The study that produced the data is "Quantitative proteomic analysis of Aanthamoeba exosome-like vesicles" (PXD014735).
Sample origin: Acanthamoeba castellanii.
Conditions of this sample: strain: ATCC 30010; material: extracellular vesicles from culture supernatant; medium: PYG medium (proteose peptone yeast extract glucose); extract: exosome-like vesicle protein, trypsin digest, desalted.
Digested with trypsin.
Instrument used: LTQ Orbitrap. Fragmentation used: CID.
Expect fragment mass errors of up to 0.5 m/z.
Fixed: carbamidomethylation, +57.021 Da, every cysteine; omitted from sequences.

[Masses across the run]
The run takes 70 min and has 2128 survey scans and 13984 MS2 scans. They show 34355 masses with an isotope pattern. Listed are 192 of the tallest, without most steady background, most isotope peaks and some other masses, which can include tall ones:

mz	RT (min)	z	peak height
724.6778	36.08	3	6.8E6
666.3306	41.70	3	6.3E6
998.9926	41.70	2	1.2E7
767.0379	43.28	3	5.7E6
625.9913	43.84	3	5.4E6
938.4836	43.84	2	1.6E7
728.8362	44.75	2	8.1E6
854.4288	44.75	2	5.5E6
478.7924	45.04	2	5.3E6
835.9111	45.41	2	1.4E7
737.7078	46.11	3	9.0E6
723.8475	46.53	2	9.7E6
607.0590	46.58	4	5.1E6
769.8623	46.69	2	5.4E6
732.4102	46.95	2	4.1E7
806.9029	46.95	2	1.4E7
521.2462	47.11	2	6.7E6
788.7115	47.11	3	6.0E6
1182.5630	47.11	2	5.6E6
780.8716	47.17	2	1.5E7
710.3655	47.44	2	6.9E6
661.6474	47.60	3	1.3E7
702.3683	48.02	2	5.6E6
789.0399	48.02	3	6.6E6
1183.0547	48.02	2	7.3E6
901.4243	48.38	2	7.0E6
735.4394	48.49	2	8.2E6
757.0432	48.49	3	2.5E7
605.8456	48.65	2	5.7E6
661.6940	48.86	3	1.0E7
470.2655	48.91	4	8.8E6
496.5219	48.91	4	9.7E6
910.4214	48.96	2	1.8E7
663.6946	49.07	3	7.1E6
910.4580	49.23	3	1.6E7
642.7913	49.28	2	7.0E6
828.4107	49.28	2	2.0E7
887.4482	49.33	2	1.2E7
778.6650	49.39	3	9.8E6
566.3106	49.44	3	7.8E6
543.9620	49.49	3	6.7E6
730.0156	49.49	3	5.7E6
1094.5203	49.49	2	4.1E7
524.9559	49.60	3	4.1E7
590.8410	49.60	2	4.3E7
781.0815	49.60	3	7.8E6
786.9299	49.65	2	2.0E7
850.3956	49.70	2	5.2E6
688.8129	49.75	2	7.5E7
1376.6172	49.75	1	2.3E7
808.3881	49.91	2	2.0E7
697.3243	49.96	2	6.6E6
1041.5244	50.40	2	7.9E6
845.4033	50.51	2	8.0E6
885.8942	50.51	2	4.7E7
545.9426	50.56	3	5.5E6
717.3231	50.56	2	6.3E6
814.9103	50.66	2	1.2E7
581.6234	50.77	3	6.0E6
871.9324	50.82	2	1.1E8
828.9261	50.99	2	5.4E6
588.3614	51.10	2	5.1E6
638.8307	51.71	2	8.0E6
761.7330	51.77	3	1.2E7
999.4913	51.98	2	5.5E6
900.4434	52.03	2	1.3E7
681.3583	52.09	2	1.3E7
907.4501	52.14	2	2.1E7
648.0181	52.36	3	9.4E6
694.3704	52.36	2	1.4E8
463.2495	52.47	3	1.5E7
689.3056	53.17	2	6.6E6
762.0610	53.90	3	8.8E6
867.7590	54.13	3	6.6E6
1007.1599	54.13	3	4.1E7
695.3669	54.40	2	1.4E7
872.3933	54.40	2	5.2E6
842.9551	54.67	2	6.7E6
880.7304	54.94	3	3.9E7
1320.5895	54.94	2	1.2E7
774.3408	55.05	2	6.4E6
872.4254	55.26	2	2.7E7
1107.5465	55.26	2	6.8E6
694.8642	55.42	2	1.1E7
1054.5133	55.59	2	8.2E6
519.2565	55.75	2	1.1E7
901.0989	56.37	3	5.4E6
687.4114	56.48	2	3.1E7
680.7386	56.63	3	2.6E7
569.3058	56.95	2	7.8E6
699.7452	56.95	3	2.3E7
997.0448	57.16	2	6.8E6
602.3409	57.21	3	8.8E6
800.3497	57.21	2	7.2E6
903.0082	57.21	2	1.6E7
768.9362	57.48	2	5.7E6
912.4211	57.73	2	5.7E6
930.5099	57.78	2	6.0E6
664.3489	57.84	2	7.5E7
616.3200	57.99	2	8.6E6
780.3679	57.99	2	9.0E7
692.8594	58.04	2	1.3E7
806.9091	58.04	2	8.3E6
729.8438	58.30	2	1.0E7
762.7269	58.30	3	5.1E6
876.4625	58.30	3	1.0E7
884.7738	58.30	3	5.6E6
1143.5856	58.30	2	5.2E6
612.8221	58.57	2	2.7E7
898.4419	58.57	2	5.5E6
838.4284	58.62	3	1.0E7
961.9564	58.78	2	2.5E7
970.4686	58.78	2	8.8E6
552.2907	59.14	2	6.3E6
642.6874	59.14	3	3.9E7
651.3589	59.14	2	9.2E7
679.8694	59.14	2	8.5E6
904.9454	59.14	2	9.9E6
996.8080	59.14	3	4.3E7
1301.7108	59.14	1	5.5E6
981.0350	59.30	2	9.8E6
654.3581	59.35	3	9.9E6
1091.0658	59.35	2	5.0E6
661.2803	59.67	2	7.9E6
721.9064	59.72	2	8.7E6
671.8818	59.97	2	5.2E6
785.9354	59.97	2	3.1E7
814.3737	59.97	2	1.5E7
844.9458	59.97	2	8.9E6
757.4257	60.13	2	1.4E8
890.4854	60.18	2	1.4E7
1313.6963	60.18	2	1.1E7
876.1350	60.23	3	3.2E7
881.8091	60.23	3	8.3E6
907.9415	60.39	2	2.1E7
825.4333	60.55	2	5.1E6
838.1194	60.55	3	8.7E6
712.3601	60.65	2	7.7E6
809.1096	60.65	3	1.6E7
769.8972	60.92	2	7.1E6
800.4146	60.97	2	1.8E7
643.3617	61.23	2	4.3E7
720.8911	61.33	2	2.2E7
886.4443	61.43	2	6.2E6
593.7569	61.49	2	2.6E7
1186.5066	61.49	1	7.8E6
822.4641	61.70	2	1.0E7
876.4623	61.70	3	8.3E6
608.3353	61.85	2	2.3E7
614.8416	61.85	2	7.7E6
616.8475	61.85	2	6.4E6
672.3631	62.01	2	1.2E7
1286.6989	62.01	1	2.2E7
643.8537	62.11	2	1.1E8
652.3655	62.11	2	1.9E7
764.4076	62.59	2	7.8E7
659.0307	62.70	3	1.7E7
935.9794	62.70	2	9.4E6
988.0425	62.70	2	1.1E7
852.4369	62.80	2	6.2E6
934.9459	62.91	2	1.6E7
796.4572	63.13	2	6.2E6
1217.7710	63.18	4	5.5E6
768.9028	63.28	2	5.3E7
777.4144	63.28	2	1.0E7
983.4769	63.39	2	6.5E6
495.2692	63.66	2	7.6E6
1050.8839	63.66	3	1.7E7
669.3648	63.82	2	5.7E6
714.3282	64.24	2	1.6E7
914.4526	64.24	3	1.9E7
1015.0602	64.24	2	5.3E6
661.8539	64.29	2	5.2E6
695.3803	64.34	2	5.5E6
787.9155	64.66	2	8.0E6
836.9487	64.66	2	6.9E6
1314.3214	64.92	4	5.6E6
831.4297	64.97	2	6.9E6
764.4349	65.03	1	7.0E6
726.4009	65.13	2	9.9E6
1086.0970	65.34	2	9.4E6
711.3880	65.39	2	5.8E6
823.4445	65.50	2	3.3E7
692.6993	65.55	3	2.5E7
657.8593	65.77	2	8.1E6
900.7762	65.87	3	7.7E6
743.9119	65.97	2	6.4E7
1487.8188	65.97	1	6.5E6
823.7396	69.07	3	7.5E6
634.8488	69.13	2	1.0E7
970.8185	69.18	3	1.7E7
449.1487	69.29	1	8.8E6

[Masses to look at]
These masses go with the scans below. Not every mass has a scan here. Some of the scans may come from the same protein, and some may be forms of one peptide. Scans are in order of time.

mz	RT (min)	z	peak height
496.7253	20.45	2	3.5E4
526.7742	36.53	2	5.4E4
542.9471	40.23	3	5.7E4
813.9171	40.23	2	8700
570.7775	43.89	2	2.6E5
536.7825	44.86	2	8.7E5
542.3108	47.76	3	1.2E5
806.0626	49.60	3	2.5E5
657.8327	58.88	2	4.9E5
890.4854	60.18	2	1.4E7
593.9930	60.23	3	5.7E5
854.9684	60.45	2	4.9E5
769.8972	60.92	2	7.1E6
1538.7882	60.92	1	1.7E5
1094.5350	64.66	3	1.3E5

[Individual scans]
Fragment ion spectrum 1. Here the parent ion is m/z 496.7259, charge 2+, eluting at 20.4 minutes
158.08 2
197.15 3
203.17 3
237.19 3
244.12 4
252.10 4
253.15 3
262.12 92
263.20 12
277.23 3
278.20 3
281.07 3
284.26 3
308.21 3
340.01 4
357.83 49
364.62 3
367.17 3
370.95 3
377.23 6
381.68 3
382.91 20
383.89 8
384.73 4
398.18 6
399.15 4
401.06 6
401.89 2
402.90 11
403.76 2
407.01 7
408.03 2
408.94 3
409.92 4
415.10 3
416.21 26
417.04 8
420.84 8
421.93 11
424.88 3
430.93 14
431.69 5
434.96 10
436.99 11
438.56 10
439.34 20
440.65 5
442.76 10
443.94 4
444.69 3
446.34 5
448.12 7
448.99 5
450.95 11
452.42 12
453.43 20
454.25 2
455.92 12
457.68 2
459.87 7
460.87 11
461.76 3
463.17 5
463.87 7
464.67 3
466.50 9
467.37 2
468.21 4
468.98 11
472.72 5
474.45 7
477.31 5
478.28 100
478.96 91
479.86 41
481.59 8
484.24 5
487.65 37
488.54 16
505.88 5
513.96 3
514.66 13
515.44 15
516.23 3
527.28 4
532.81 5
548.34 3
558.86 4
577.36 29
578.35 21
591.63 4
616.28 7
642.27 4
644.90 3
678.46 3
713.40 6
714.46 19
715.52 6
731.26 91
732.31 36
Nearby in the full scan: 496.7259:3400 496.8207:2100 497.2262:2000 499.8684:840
Fragment annotation:
y2: 262.12
y3: 377.23
y4: 478.28
y5: 577.36
y6: 714.46
y6^2: 357.83
y7^2: 439.34
b3: 416.21
b4: 515.44
b5: 616.28
b6: 731.26
b3-H2O: 398.18
b6-H2O: 713.40
prec-H2O^2: 487.65
b3+i: 417.04
y6+i: 715.52
b6+i: 732.31
Possible peptides:
1. DYHVTDSR (98%)

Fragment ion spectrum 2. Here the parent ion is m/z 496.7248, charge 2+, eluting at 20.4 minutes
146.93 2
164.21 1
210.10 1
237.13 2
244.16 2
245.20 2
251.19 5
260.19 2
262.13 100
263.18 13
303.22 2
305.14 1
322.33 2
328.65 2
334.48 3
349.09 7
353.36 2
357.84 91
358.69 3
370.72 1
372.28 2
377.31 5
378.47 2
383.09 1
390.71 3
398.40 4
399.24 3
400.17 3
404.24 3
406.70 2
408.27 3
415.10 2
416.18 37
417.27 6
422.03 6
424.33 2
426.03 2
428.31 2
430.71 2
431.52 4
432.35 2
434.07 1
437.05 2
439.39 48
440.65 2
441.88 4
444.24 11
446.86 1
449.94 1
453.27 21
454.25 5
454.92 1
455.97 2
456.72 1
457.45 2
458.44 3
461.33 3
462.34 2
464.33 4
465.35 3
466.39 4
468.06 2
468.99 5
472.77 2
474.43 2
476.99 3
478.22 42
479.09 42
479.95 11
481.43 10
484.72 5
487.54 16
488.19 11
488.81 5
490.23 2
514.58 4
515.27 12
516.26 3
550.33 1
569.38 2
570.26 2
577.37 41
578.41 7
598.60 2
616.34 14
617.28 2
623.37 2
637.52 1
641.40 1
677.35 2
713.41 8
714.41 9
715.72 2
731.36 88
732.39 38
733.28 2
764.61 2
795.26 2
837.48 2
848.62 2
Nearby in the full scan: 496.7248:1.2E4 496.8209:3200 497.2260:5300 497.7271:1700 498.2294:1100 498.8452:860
The same precursor as scan 1 and at about the same time. Shared peaks include that scan's b6, y2, y3, y4, y5, y6, y6^2 and y7^2.
Fragment annotation:
y2: 262.13
y3: 377.31
y4: 478.22
y5: 577.37
y6: 714.41
y6^2: 357.84
y7^2: 439.39
b3: 416.18
b4: 515.27
b5: 616.34
b6: 731.36
y4-NH3: 461.33
b6-H2O: 713.41
a2: 251.19
prec-H2O^2: 487.54
b3+i: 417.27
b4+i: 516.26
y5+i: 578.41
b5+i: 617.28
b6+i: 732.39
Possible peptides:
1. DYHVTDSR (95%)

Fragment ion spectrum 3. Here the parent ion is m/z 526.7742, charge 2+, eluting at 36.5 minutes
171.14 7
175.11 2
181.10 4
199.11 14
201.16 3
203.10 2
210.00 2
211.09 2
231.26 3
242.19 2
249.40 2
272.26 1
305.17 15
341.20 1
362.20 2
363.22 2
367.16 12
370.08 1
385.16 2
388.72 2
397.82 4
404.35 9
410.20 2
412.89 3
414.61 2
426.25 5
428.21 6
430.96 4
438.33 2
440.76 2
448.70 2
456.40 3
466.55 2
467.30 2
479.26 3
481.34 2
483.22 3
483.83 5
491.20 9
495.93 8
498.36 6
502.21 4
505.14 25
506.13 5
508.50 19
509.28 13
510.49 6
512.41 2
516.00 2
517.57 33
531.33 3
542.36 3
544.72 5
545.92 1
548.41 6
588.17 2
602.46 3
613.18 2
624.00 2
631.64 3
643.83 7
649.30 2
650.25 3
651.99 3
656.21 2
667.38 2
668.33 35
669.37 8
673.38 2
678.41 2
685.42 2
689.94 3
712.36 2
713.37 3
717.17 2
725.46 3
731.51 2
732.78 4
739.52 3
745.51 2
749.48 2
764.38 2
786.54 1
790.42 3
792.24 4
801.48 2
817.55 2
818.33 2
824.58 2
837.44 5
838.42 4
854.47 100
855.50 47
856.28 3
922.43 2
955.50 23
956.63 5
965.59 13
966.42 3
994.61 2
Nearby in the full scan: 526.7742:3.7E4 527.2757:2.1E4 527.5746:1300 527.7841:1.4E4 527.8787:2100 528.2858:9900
Fragment annotation:
y3: 305.17
y4: 404.35
y5: 505.14
y6: 668.33
y7: 854.47
y8: 955.50
b2: 199.11
b5: 649.30
y2-NH3: 201.16
y7-NH3: 837.44
b2-H2O: 181.10
b3-H2O: 367.16
a2: 171.14
prec-H2O^2: 517.57
y5+i: 506.13
y6+i: 669.37
y7+i: 855.50
y8+i: 956.63
Possible peptides:
1. PTWYTVSAK (99%)

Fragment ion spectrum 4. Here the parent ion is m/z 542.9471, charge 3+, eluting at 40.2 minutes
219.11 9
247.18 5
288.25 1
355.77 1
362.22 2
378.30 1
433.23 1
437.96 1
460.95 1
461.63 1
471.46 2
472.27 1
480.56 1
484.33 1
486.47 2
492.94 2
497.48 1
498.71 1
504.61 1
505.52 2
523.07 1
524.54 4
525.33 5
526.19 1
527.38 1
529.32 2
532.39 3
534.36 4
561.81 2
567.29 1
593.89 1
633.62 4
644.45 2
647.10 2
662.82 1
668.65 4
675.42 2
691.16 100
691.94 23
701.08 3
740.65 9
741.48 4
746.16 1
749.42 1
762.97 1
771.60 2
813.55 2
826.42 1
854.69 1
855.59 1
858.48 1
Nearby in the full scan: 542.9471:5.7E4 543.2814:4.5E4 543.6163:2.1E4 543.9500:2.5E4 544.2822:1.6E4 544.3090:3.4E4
Fragment annotation:
y6: 668.65
y11^2: 633.62
y12^2: 691.16
y13^2: 740.65
b2: 247.18
b9^2: 561.81
b8-H2O^2: 471.46
a2: 219.11
Possible peptides:
1. FVDGRPTWYTVSAK (90%)

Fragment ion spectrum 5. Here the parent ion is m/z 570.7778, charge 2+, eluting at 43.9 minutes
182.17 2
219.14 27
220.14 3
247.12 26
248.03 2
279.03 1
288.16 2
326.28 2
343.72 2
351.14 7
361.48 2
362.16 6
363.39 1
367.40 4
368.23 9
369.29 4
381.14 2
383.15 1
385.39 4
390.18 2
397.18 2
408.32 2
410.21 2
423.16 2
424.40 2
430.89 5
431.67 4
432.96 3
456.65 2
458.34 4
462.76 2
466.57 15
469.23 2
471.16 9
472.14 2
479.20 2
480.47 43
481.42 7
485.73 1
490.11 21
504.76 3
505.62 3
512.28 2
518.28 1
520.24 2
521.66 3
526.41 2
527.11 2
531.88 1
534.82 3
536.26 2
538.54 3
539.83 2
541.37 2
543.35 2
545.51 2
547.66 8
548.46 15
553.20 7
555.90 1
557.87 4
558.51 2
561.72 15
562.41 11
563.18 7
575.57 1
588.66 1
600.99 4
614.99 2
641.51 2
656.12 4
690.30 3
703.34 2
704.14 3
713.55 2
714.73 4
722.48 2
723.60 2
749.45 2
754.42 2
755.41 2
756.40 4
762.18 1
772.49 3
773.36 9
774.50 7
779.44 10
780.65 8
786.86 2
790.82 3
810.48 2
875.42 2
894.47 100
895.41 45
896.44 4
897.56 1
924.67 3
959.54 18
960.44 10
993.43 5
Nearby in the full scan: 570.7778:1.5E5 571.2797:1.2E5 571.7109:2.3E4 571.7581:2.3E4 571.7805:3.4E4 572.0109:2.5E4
Fragment annotation:
y1: 182.17
y2: 368.23
y6: 779.44
y7: 894.47
y8: 993.43
b2: 247.12
b3: 362.16
b7: 773.36
b8: 959.54
b8^2: 480.47
b7-NH3: 756.40
a2: 219.14
prec-H2O^2: 561.72
y7+i: 895.41
b8+i: 960.44
Possible peptides:
1. FVDGRPTWY (99%)

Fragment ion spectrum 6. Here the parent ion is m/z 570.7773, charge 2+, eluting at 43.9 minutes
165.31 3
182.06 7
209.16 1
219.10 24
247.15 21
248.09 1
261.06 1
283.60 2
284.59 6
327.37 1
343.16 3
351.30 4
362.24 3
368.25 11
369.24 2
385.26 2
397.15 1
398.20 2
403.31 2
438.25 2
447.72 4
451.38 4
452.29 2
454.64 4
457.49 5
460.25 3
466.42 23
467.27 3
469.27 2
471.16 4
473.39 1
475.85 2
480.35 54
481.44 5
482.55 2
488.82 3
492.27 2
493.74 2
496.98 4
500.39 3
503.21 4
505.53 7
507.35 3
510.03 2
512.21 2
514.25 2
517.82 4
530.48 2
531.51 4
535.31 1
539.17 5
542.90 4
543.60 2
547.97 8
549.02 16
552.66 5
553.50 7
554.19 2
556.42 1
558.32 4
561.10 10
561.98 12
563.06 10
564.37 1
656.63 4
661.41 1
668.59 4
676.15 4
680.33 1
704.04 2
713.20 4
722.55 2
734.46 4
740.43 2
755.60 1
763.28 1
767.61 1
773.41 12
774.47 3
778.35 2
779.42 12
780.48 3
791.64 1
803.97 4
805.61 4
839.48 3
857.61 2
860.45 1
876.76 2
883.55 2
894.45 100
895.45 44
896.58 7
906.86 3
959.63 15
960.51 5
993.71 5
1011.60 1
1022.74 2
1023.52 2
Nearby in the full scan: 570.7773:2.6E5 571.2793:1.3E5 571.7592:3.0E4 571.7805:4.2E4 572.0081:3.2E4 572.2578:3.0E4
Same precursor as scan 5 and at about the same time. Shared peaks include scan 5's b3, b7, b8, b8^2, y1, y2, y6 and y7.
Fragment annotation:
y1: 182.06
y2: 368.25
y3: 469.27
y6: 779.42
y7: 894.45
b2: 247.15
b3: 362.24
b7: 773.41
b8: 959.63
b8^2: 480.35
b5-NH3: 558.32
a2: 219.10
prec-H2O^2: 561.98
y2+i: 369.24
b7+i: 774.47
y6+i: 780.48
y7+i: 895.45
b8+i: 960.51
Possible peptides:
1. FVDGRPTWY (99%)

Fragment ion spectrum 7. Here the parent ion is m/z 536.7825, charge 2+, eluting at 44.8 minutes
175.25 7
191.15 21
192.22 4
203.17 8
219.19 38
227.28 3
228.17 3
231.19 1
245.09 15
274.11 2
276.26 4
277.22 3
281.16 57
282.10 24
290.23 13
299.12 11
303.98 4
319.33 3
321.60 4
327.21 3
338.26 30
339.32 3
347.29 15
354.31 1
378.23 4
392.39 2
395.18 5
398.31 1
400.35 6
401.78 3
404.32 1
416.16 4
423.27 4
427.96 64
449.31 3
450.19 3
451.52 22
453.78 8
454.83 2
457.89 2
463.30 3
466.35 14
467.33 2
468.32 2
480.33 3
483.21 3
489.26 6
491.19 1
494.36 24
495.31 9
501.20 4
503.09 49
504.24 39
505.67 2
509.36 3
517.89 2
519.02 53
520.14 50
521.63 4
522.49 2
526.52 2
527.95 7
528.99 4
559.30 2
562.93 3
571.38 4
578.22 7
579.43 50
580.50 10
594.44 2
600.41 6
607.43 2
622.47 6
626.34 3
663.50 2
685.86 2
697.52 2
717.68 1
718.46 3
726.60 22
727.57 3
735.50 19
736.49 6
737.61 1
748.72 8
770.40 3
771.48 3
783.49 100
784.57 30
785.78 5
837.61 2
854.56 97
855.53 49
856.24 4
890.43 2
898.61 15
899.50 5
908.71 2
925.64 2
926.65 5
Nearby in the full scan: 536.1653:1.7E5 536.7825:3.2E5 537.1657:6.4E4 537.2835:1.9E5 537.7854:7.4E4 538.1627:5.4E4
Fragment annotation:
y1: 175.25
y2: 338.26
y3: 451.52
y4: 579.43
y5: 726.60
y6: 783.49
y7: 854.56
y7^2: 427.96
y8: 925.64
b2: 219.19
b3: 290.23
b4: 347.29
b5: 494.36
b6: 622.47
b7: 735.50
b8: 898.61
b7-NH3: 718.46
a2: 191.15
a5: 466.35
a6: 594.44
b5+i: 495.31
y4+i: 580.50
y5+i: 727.57
b7+i: 736.49
y6+i: 784.57
y7+i: 855.53
b8+i: 899.50
Possible peptides:
1. FAAGFQIYR (99%)

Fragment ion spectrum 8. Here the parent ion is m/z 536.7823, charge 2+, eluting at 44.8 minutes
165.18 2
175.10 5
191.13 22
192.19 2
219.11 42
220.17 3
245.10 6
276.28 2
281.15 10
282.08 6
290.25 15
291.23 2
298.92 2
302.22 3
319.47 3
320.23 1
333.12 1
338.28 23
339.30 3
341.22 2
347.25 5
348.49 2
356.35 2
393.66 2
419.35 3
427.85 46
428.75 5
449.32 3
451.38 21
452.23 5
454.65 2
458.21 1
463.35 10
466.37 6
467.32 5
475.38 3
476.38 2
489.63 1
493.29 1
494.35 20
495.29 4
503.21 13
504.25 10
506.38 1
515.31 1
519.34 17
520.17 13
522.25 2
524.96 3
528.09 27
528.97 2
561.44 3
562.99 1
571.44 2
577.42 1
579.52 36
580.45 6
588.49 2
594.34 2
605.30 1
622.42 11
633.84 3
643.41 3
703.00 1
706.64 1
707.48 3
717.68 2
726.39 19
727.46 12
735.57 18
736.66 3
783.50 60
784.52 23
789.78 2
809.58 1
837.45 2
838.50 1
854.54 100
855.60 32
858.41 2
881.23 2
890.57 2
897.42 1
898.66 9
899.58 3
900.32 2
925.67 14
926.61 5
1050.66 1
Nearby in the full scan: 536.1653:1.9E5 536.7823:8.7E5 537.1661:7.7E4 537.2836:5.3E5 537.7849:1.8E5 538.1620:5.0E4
Same precursor as scan 7 and at about the same time. Recurring here: that scan's y2, y3, y4, y5, y6, y7, y7^2 and y8.
Fragment annotation:
y1: 175.10
y2: 338.28
y3: 451.38
y4: 579.52
y5: 726.39
y6: 783.50
y7: 854.54
y7^2: 427.85
y8: 925.67
y8^2: 463.35
b2: 219.11
b3: 290.25
b4: 347.25
b5: 494.35
b6: 622.42
b7: 735.57
b8: 898.66
y4-H2O: 561.44
y7-NH3: 837.45
a2: 191.13
a5: 466.37
a7: 707.48
prec-H2O^2: 528.09
y3+i: 452.23
b5+i: 495.29
y4+i: 580.45
b7+i: 736.66
y6+i: 784.52
y7-NH3+i: 838.50
y7+i: 855.60
b8+i: 899.58
y8+i: 926.61
Possible peptides:
1. FAAGFQIYR (99%)

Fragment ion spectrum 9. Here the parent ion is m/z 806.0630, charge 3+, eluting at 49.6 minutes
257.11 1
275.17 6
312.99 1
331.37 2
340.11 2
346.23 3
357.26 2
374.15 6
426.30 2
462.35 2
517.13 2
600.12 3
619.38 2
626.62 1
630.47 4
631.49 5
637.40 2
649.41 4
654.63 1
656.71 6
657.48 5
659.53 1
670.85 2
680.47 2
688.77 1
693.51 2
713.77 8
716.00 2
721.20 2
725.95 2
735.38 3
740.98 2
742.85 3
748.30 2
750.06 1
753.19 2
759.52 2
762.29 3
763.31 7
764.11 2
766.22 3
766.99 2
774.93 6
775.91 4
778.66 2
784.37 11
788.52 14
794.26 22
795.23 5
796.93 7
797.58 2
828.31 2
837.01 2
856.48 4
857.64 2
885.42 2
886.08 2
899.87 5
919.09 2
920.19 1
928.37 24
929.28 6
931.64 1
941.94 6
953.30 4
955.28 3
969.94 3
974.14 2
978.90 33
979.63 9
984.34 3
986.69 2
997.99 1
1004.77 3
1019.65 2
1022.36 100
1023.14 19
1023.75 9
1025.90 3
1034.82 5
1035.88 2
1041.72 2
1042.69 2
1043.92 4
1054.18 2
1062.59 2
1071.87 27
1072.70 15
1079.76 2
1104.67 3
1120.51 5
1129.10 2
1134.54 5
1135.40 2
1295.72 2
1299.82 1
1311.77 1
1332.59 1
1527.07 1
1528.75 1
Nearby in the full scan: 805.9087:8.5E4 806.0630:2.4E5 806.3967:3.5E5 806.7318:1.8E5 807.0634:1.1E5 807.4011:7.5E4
Fragment annotation:
y5: 630.47
y12^2: 713.77
y17^2: 978.90
y18^2: 1022.36
y19^2: 1071.87
b2: 275.17
b3: 374.15
b6: 619.38
b10: 1104.67
a3: 346.23
y16^2 or y8-NH3: 928.37
Possible peptides:
1. CNVSTGSWVLNRPEADLWPSK (99%)

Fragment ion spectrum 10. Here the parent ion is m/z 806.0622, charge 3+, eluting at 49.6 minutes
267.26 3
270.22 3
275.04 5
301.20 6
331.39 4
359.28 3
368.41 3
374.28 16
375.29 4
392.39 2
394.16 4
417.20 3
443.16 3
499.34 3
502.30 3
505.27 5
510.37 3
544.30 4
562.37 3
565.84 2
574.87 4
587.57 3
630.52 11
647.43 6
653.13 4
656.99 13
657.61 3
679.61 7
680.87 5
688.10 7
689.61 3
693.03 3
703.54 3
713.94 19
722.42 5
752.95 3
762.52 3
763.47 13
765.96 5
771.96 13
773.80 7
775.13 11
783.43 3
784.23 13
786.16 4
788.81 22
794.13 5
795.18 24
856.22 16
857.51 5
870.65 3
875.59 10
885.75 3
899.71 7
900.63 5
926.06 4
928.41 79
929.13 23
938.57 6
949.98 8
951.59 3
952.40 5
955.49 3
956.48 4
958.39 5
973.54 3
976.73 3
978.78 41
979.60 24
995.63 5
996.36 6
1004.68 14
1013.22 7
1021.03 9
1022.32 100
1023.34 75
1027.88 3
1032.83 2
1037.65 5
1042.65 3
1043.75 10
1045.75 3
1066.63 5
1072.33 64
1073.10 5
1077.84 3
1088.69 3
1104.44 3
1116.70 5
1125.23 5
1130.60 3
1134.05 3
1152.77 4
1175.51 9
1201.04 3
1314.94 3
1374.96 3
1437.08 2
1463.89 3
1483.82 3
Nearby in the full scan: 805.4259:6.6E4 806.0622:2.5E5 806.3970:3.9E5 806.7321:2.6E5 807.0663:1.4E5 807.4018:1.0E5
Same precursor as scan 9 and at about the same time. The peaks in common include that scan's b2, b3, b10, y5, y17^2 and y18^2.
Fragment annotation:
y5: 630.52
y9: 1042.65
y11^2: 656.99
y14^2: 856.22
y15^2: 899.71
y16^2: 928.41
y17^2: 978.78
y18^2: 1022.32
b2: 275.04
b3: 374.28
b5: 562.37
b10: 1104.44
b18^2: 1043.75
b4-H2O: 443.16
b3+i: 375.29
Possible peptides:
1. CNVSTGSWVLNRPEADLWPSK (99%)

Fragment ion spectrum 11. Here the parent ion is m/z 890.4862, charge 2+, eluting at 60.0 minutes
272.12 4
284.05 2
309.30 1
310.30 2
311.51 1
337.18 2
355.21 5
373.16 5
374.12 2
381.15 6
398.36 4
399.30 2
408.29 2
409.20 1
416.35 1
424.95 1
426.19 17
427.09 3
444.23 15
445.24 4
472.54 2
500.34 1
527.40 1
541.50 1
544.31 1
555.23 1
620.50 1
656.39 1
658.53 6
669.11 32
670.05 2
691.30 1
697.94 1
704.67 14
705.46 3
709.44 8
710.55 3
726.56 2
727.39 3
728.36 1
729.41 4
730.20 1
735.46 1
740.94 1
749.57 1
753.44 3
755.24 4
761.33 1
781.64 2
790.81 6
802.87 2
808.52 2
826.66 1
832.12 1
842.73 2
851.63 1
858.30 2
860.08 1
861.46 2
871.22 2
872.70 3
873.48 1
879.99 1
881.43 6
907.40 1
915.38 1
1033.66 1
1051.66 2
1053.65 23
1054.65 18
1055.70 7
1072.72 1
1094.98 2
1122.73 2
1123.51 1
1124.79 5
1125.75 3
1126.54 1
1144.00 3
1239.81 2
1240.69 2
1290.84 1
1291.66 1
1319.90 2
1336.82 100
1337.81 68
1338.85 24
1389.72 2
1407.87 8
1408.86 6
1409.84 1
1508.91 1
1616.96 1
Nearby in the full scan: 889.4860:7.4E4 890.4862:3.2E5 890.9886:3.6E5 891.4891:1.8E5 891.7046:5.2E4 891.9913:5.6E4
Fragment annotation:
y5: 658.53
y6: 729.41
y7: 842.73
y9: 1053.65
y10: 1124.79
y12: 1336.82
y12^2: 669.11
y13^2: 704.67
y14^2: 755.24
y15^2: 790.81
b3: 272.12
b5: 444.23
b8: 727.39
b12: 1122.73
b5-H2O: 426.19
b8-H2O: 709.44
prec-H2O^2: 881.43
b5-H2O+i: 427.09
b5+i: 445.24
b8-H2O+i: 710.55
b8+i: 728.36
y9+i: 1054.65
y10+i: 1125.75
y12+i: 1337.81
Possible peptides:
1. AEATAPDAPNIAWVLLK (99%)

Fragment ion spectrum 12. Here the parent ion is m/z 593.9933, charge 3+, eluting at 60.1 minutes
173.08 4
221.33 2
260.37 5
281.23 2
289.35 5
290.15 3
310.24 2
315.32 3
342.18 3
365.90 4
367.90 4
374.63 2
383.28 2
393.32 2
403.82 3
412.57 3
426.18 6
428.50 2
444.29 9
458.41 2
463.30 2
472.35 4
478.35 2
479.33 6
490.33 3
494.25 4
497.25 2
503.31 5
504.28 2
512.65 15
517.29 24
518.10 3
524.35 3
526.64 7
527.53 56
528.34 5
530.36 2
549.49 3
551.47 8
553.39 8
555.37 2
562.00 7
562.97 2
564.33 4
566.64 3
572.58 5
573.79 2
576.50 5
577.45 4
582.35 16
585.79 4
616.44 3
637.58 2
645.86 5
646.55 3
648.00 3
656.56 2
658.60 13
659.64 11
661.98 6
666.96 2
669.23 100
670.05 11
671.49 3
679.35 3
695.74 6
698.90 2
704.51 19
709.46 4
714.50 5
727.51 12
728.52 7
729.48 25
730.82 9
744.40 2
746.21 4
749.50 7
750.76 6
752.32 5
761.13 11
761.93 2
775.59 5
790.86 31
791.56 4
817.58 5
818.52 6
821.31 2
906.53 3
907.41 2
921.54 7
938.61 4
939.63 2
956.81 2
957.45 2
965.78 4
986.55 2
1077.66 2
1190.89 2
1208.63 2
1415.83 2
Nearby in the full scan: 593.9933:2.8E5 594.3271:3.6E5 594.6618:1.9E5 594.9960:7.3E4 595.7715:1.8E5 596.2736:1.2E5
The same neutral mass as scan 11, at another charge and at about the same time. Recurring here: scan 11's b5, b8, y5, y6, y12^2 and y15^2.
Fragment annotation:
y2: 260.37
y4: 472.35
y5: 658.60
y6: 729.48
y9^2: 527.53
y12^2: 669.23
y15^2: 790.86
b5: 444.29
b8: 727.51
b10: 938.61
b12^2: 562.00
b15^2: 761.13
b16^2: 817.58
b8-H2O: 709.46
b11-H2O^2: 517.29
y13^2 or b14^2: 704.51
b8+i: 728.52
b10+i: 939.63
Possible peptides:
1. AEATAPDAPNIAWVLLK (99%)

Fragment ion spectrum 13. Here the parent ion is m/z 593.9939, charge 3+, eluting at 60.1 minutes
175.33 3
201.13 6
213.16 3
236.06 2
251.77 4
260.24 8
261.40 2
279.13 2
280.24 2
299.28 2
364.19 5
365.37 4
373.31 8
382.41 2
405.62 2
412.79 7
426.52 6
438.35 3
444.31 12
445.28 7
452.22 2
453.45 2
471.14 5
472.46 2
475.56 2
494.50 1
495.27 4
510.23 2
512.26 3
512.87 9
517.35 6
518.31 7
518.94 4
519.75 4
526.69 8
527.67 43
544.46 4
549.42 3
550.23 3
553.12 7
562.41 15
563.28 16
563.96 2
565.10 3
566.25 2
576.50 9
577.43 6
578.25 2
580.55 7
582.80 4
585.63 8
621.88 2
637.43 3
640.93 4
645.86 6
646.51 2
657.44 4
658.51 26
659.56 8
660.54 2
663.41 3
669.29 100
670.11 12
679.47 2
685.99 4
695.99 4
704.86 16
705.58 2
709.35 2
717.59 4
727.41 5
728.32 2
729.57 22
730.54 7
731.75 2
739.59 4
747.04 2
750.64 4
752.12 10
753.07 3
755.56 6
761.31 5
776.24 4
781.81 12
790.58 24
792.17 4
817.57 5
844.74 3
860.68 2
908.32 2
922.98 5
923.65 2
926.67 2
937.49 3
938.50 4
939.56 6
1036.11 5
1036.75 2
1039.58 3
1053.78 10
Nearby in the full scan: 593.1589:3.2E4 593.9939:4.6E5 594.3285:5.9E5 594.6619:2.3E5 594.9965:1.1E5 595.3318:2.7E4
Same precursor as scan 12 and at about the same time. Shared peaks include scan 12's b10, y2, y4, y5, y6, y9^2, y12^2 and y15^2.
Fragment annotation:
y2: 260.24
y4: 472.46
y5: 658.51
y6: 729.57
y9: 1053.78
y9^2: 527.67
y10^2: 563.28
y12^2: 669.29
y15^2: 790.58
b2: 201.13
b5: 444.31
b8: 727.41
b10: 938.50
b15-H2O^2: 752.12
y3 or b4: 373.31
y5+i: 659.56
b8+i: 728.32
y6+i: 730.54
Possible peptides:
1. AEATAPDAPNIAWVLLK (99%)

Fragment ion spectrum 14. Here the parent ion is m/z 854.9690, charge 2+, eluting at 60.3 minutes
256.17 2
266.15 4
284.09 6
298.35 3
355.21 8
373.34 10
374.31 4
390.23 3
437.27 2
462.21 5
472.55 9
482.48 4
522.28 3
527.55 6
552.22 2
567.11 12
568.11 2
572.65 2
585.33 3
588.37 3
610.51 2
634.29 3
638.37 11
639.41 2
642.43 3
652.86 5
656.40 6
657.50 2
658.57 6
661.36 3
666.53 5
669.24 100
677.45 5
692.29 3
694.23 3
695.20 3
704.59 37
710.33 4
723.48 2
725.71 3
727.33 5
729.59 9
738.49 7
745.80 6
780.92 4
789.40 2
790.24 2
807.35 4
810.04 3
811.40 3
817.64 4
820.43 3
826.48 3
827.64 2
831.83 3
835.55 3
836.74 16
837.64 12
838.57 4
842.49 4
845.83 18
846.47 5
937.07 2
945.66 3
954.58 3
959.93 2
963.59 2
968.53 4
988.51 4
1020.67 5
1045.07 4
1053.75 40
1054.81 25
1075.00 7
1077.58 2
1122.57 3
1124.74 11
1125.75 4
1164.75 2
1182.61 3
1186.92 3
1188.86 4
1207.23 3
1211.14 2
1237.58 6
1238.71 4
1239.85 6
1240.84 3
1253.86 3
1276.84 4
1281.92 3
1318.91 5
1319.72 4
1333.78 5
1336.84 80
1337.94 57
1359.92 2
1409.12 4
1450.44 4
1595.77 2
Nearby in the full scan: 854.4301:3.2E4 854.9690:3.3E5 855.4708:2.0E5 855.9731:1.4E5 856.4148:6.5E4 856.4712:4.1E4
Relative to scan 11, the neutral mass is about 71.03 Da lighter. The peaks in common include scan 11's y5, y6, y9, y10, y12, y12^2 and y13^2. Moved by the same mass: scan 11's b8 to 656.40 (b7 here).
Fragment annotation:
y4: 472.55
y5: 658.57
y6: 729.59
y9: 1053.75
y10: 1124.74
y11: 1239.85
y12: 1336.84
y12^2: 669.24
y13^2: 704.59
b6: 585.33
b7: 656.40
b4-H2O: 355.21
b7-H2O: 638.37
b10-NH3: 963.59
y3 or b4: 373.34
prec-H2O^2: 845.83
b7+i: 657.50
y9+i: 1054.81
y10+i: 1125.75
y11+i: 1240.84
y12+i: 1337.94
Possible peptides:
1. EATAPDAPNIAWVLLK (99%)

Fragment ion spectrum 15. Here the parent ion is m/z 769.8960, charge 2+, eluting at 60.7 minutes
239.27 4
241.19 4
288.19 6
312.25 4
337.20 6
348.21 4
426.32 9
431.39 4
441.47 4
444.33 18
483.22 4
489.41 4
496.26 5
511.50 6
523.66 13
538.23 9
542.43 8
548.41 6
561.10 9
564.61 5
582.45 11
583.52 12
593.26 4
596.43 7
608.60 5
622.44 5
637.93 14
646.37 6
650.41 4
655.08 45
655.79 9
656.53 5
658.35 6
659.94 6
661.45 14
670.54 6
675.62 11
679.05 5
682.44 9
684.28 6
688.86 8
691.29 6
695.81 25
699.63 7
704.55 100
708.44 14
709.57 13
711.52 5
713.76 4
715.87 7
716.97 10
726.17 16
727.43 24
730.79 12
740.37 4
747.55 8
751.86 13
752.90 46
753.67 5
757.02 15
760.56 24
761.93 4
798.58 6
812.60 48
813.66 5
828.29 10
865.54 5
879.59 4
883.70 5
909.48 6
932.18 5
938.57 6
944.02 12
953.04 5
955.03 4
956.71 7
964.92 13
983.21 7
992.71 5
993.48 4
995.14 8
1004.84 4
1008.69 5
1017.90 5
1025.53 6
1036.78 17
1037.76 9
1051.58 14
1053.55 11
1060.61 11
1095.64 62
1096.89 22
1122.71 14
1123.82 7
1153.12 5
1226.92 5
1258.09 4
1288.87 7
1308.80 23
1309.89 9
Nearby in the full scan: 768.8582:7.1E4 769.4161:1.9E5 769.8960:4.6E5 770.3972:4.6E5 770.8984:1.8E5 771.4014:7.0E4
Relative to scan 11, the neutral mass is about 241.18 Da lighter. Recurring here: that scan's b5, b8 and b12. Moved by the same mass: scan 11's y9 to 812.60 (y7 here), y10 to 883.70 (y8 here), y12 to 1095.64 (y10 here).
Fragment annotation:
y7: 812.60
y8: 883.70
y10: 1095.64
b5: 444.33
b7: 656.53
b8: 727.43
b10: 938.57
b11: 1051.58
b12: 1122.71
b13: 1308.80
y5-H2O: 583.52
b5-H2O: 426.32
y7+i: 813.66
b12+i: 1123.82
b13+i: 1309.89
Possible peptides:
1. AEATAPDAPNIAWVL (99%)

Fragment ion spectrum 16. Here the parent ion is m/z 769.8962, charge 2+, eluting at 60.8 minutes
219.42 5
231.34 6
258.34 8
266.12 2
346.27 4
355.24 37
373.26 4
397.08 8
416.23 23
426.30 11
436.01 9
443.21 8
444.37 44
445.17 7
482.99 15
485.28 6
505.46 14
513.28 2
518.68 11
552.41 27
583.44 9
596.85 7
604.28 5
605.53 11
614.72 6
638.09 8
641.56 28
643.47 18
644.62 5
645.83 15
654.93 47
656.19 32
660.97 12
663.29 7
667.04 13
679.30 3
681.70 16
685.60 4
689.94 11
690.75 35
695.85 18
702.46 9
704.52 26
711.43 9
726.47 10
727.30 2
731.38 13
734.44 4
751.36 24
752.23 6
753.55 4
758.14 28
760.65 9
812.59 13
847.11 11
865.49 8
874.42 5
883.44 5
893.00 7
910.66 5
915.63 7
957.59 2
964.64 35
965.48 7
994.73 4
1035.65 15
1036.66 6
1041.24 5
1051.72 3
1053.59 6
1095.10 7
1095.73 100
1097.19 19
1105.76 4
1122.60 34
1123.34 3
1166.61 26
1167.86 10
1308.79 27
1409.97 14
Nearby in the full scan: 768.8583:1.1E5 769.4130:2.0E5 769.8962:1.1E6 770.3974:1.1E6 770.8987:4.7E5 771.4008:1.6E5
The same precursor as scan 15 and at about the same time. Recurring here: scan 15's b5, b7, b11, b12, b13, y7, y8 and y10.
Fragment annotation:
y2: 231.34
y7: 812.59
y8: 883.44
y10: 1095.73
y11: 1166.61
b4: 373.26
b5: 444.37
b7: 656.19
b11: 1051.72
b12: 1122.60
b13: 1308.79
y5-H2O: 583.44
y8-H2O: 865.49
b4-H2O: 355.24
b5-H2O: 426.30
b12-NH3: 1105.76
a5: 416.23
a6: 513.28
b5+i: 445.17
Possible peptides:
1. AEATAPDAPNIAWVL (99%)

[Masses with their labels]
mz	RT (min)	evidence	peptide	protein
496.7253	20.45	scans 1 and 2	DYHVTDSR	Exported protein, putative (L8H0M4)
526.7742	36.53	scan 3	PTWYTVSAK	Exported protein, putative (L8H0M4)
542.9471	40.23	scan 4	FVDGRPTWYTVSAK	Exported protein, putative (L8H0M4)
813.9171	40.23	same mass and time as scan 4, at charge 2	FVDGRPTWYTVSAK	Exported protein, putative (L8H0M4)
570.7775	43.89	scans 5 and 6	FVDGRPTWY	Exported protein, putative (L8H0M4)
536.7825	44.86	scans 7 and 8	FAAGFQIYR	Exported protein, putative (L8H0M4)
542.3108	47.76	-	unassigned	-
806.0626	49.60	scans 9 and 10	CNVSTGSWVLNRPEADLWPSK	Exported protein, putative (L8H0M4)
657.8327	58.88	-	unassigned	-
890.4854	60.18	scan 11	AEATAPDAPNIAWVLLK	Exported protein, putative (L8H0M4)
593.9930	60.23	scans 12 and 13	AEATAPDAPNIAWVLLK	Exported protein, putative (L8H0M4)
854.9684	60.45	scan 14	EATAPDAPNIAWVLLK	Exported protein, putative (L8H0M4)
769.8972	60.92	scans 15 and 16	AEATAPDAPNIAWVL	Exported protein, putative (L8H0M4)
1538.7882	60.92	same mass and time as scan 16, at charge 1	AEATAPDAPNIAWVL	Exported protein, putative (L8H0M4)
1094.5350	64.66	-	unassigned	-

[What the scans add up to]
- Scans 1, 2, 3, 4, 5, 6, 7, 8, 9, 10, 11, 12, 13, 14, 15 and 16: 9 peptides of Exported protein, putative (ACA1_207480, L8H0M4). These scans cover residues 45-74, 89-110 and 115-131 of its 201 residues.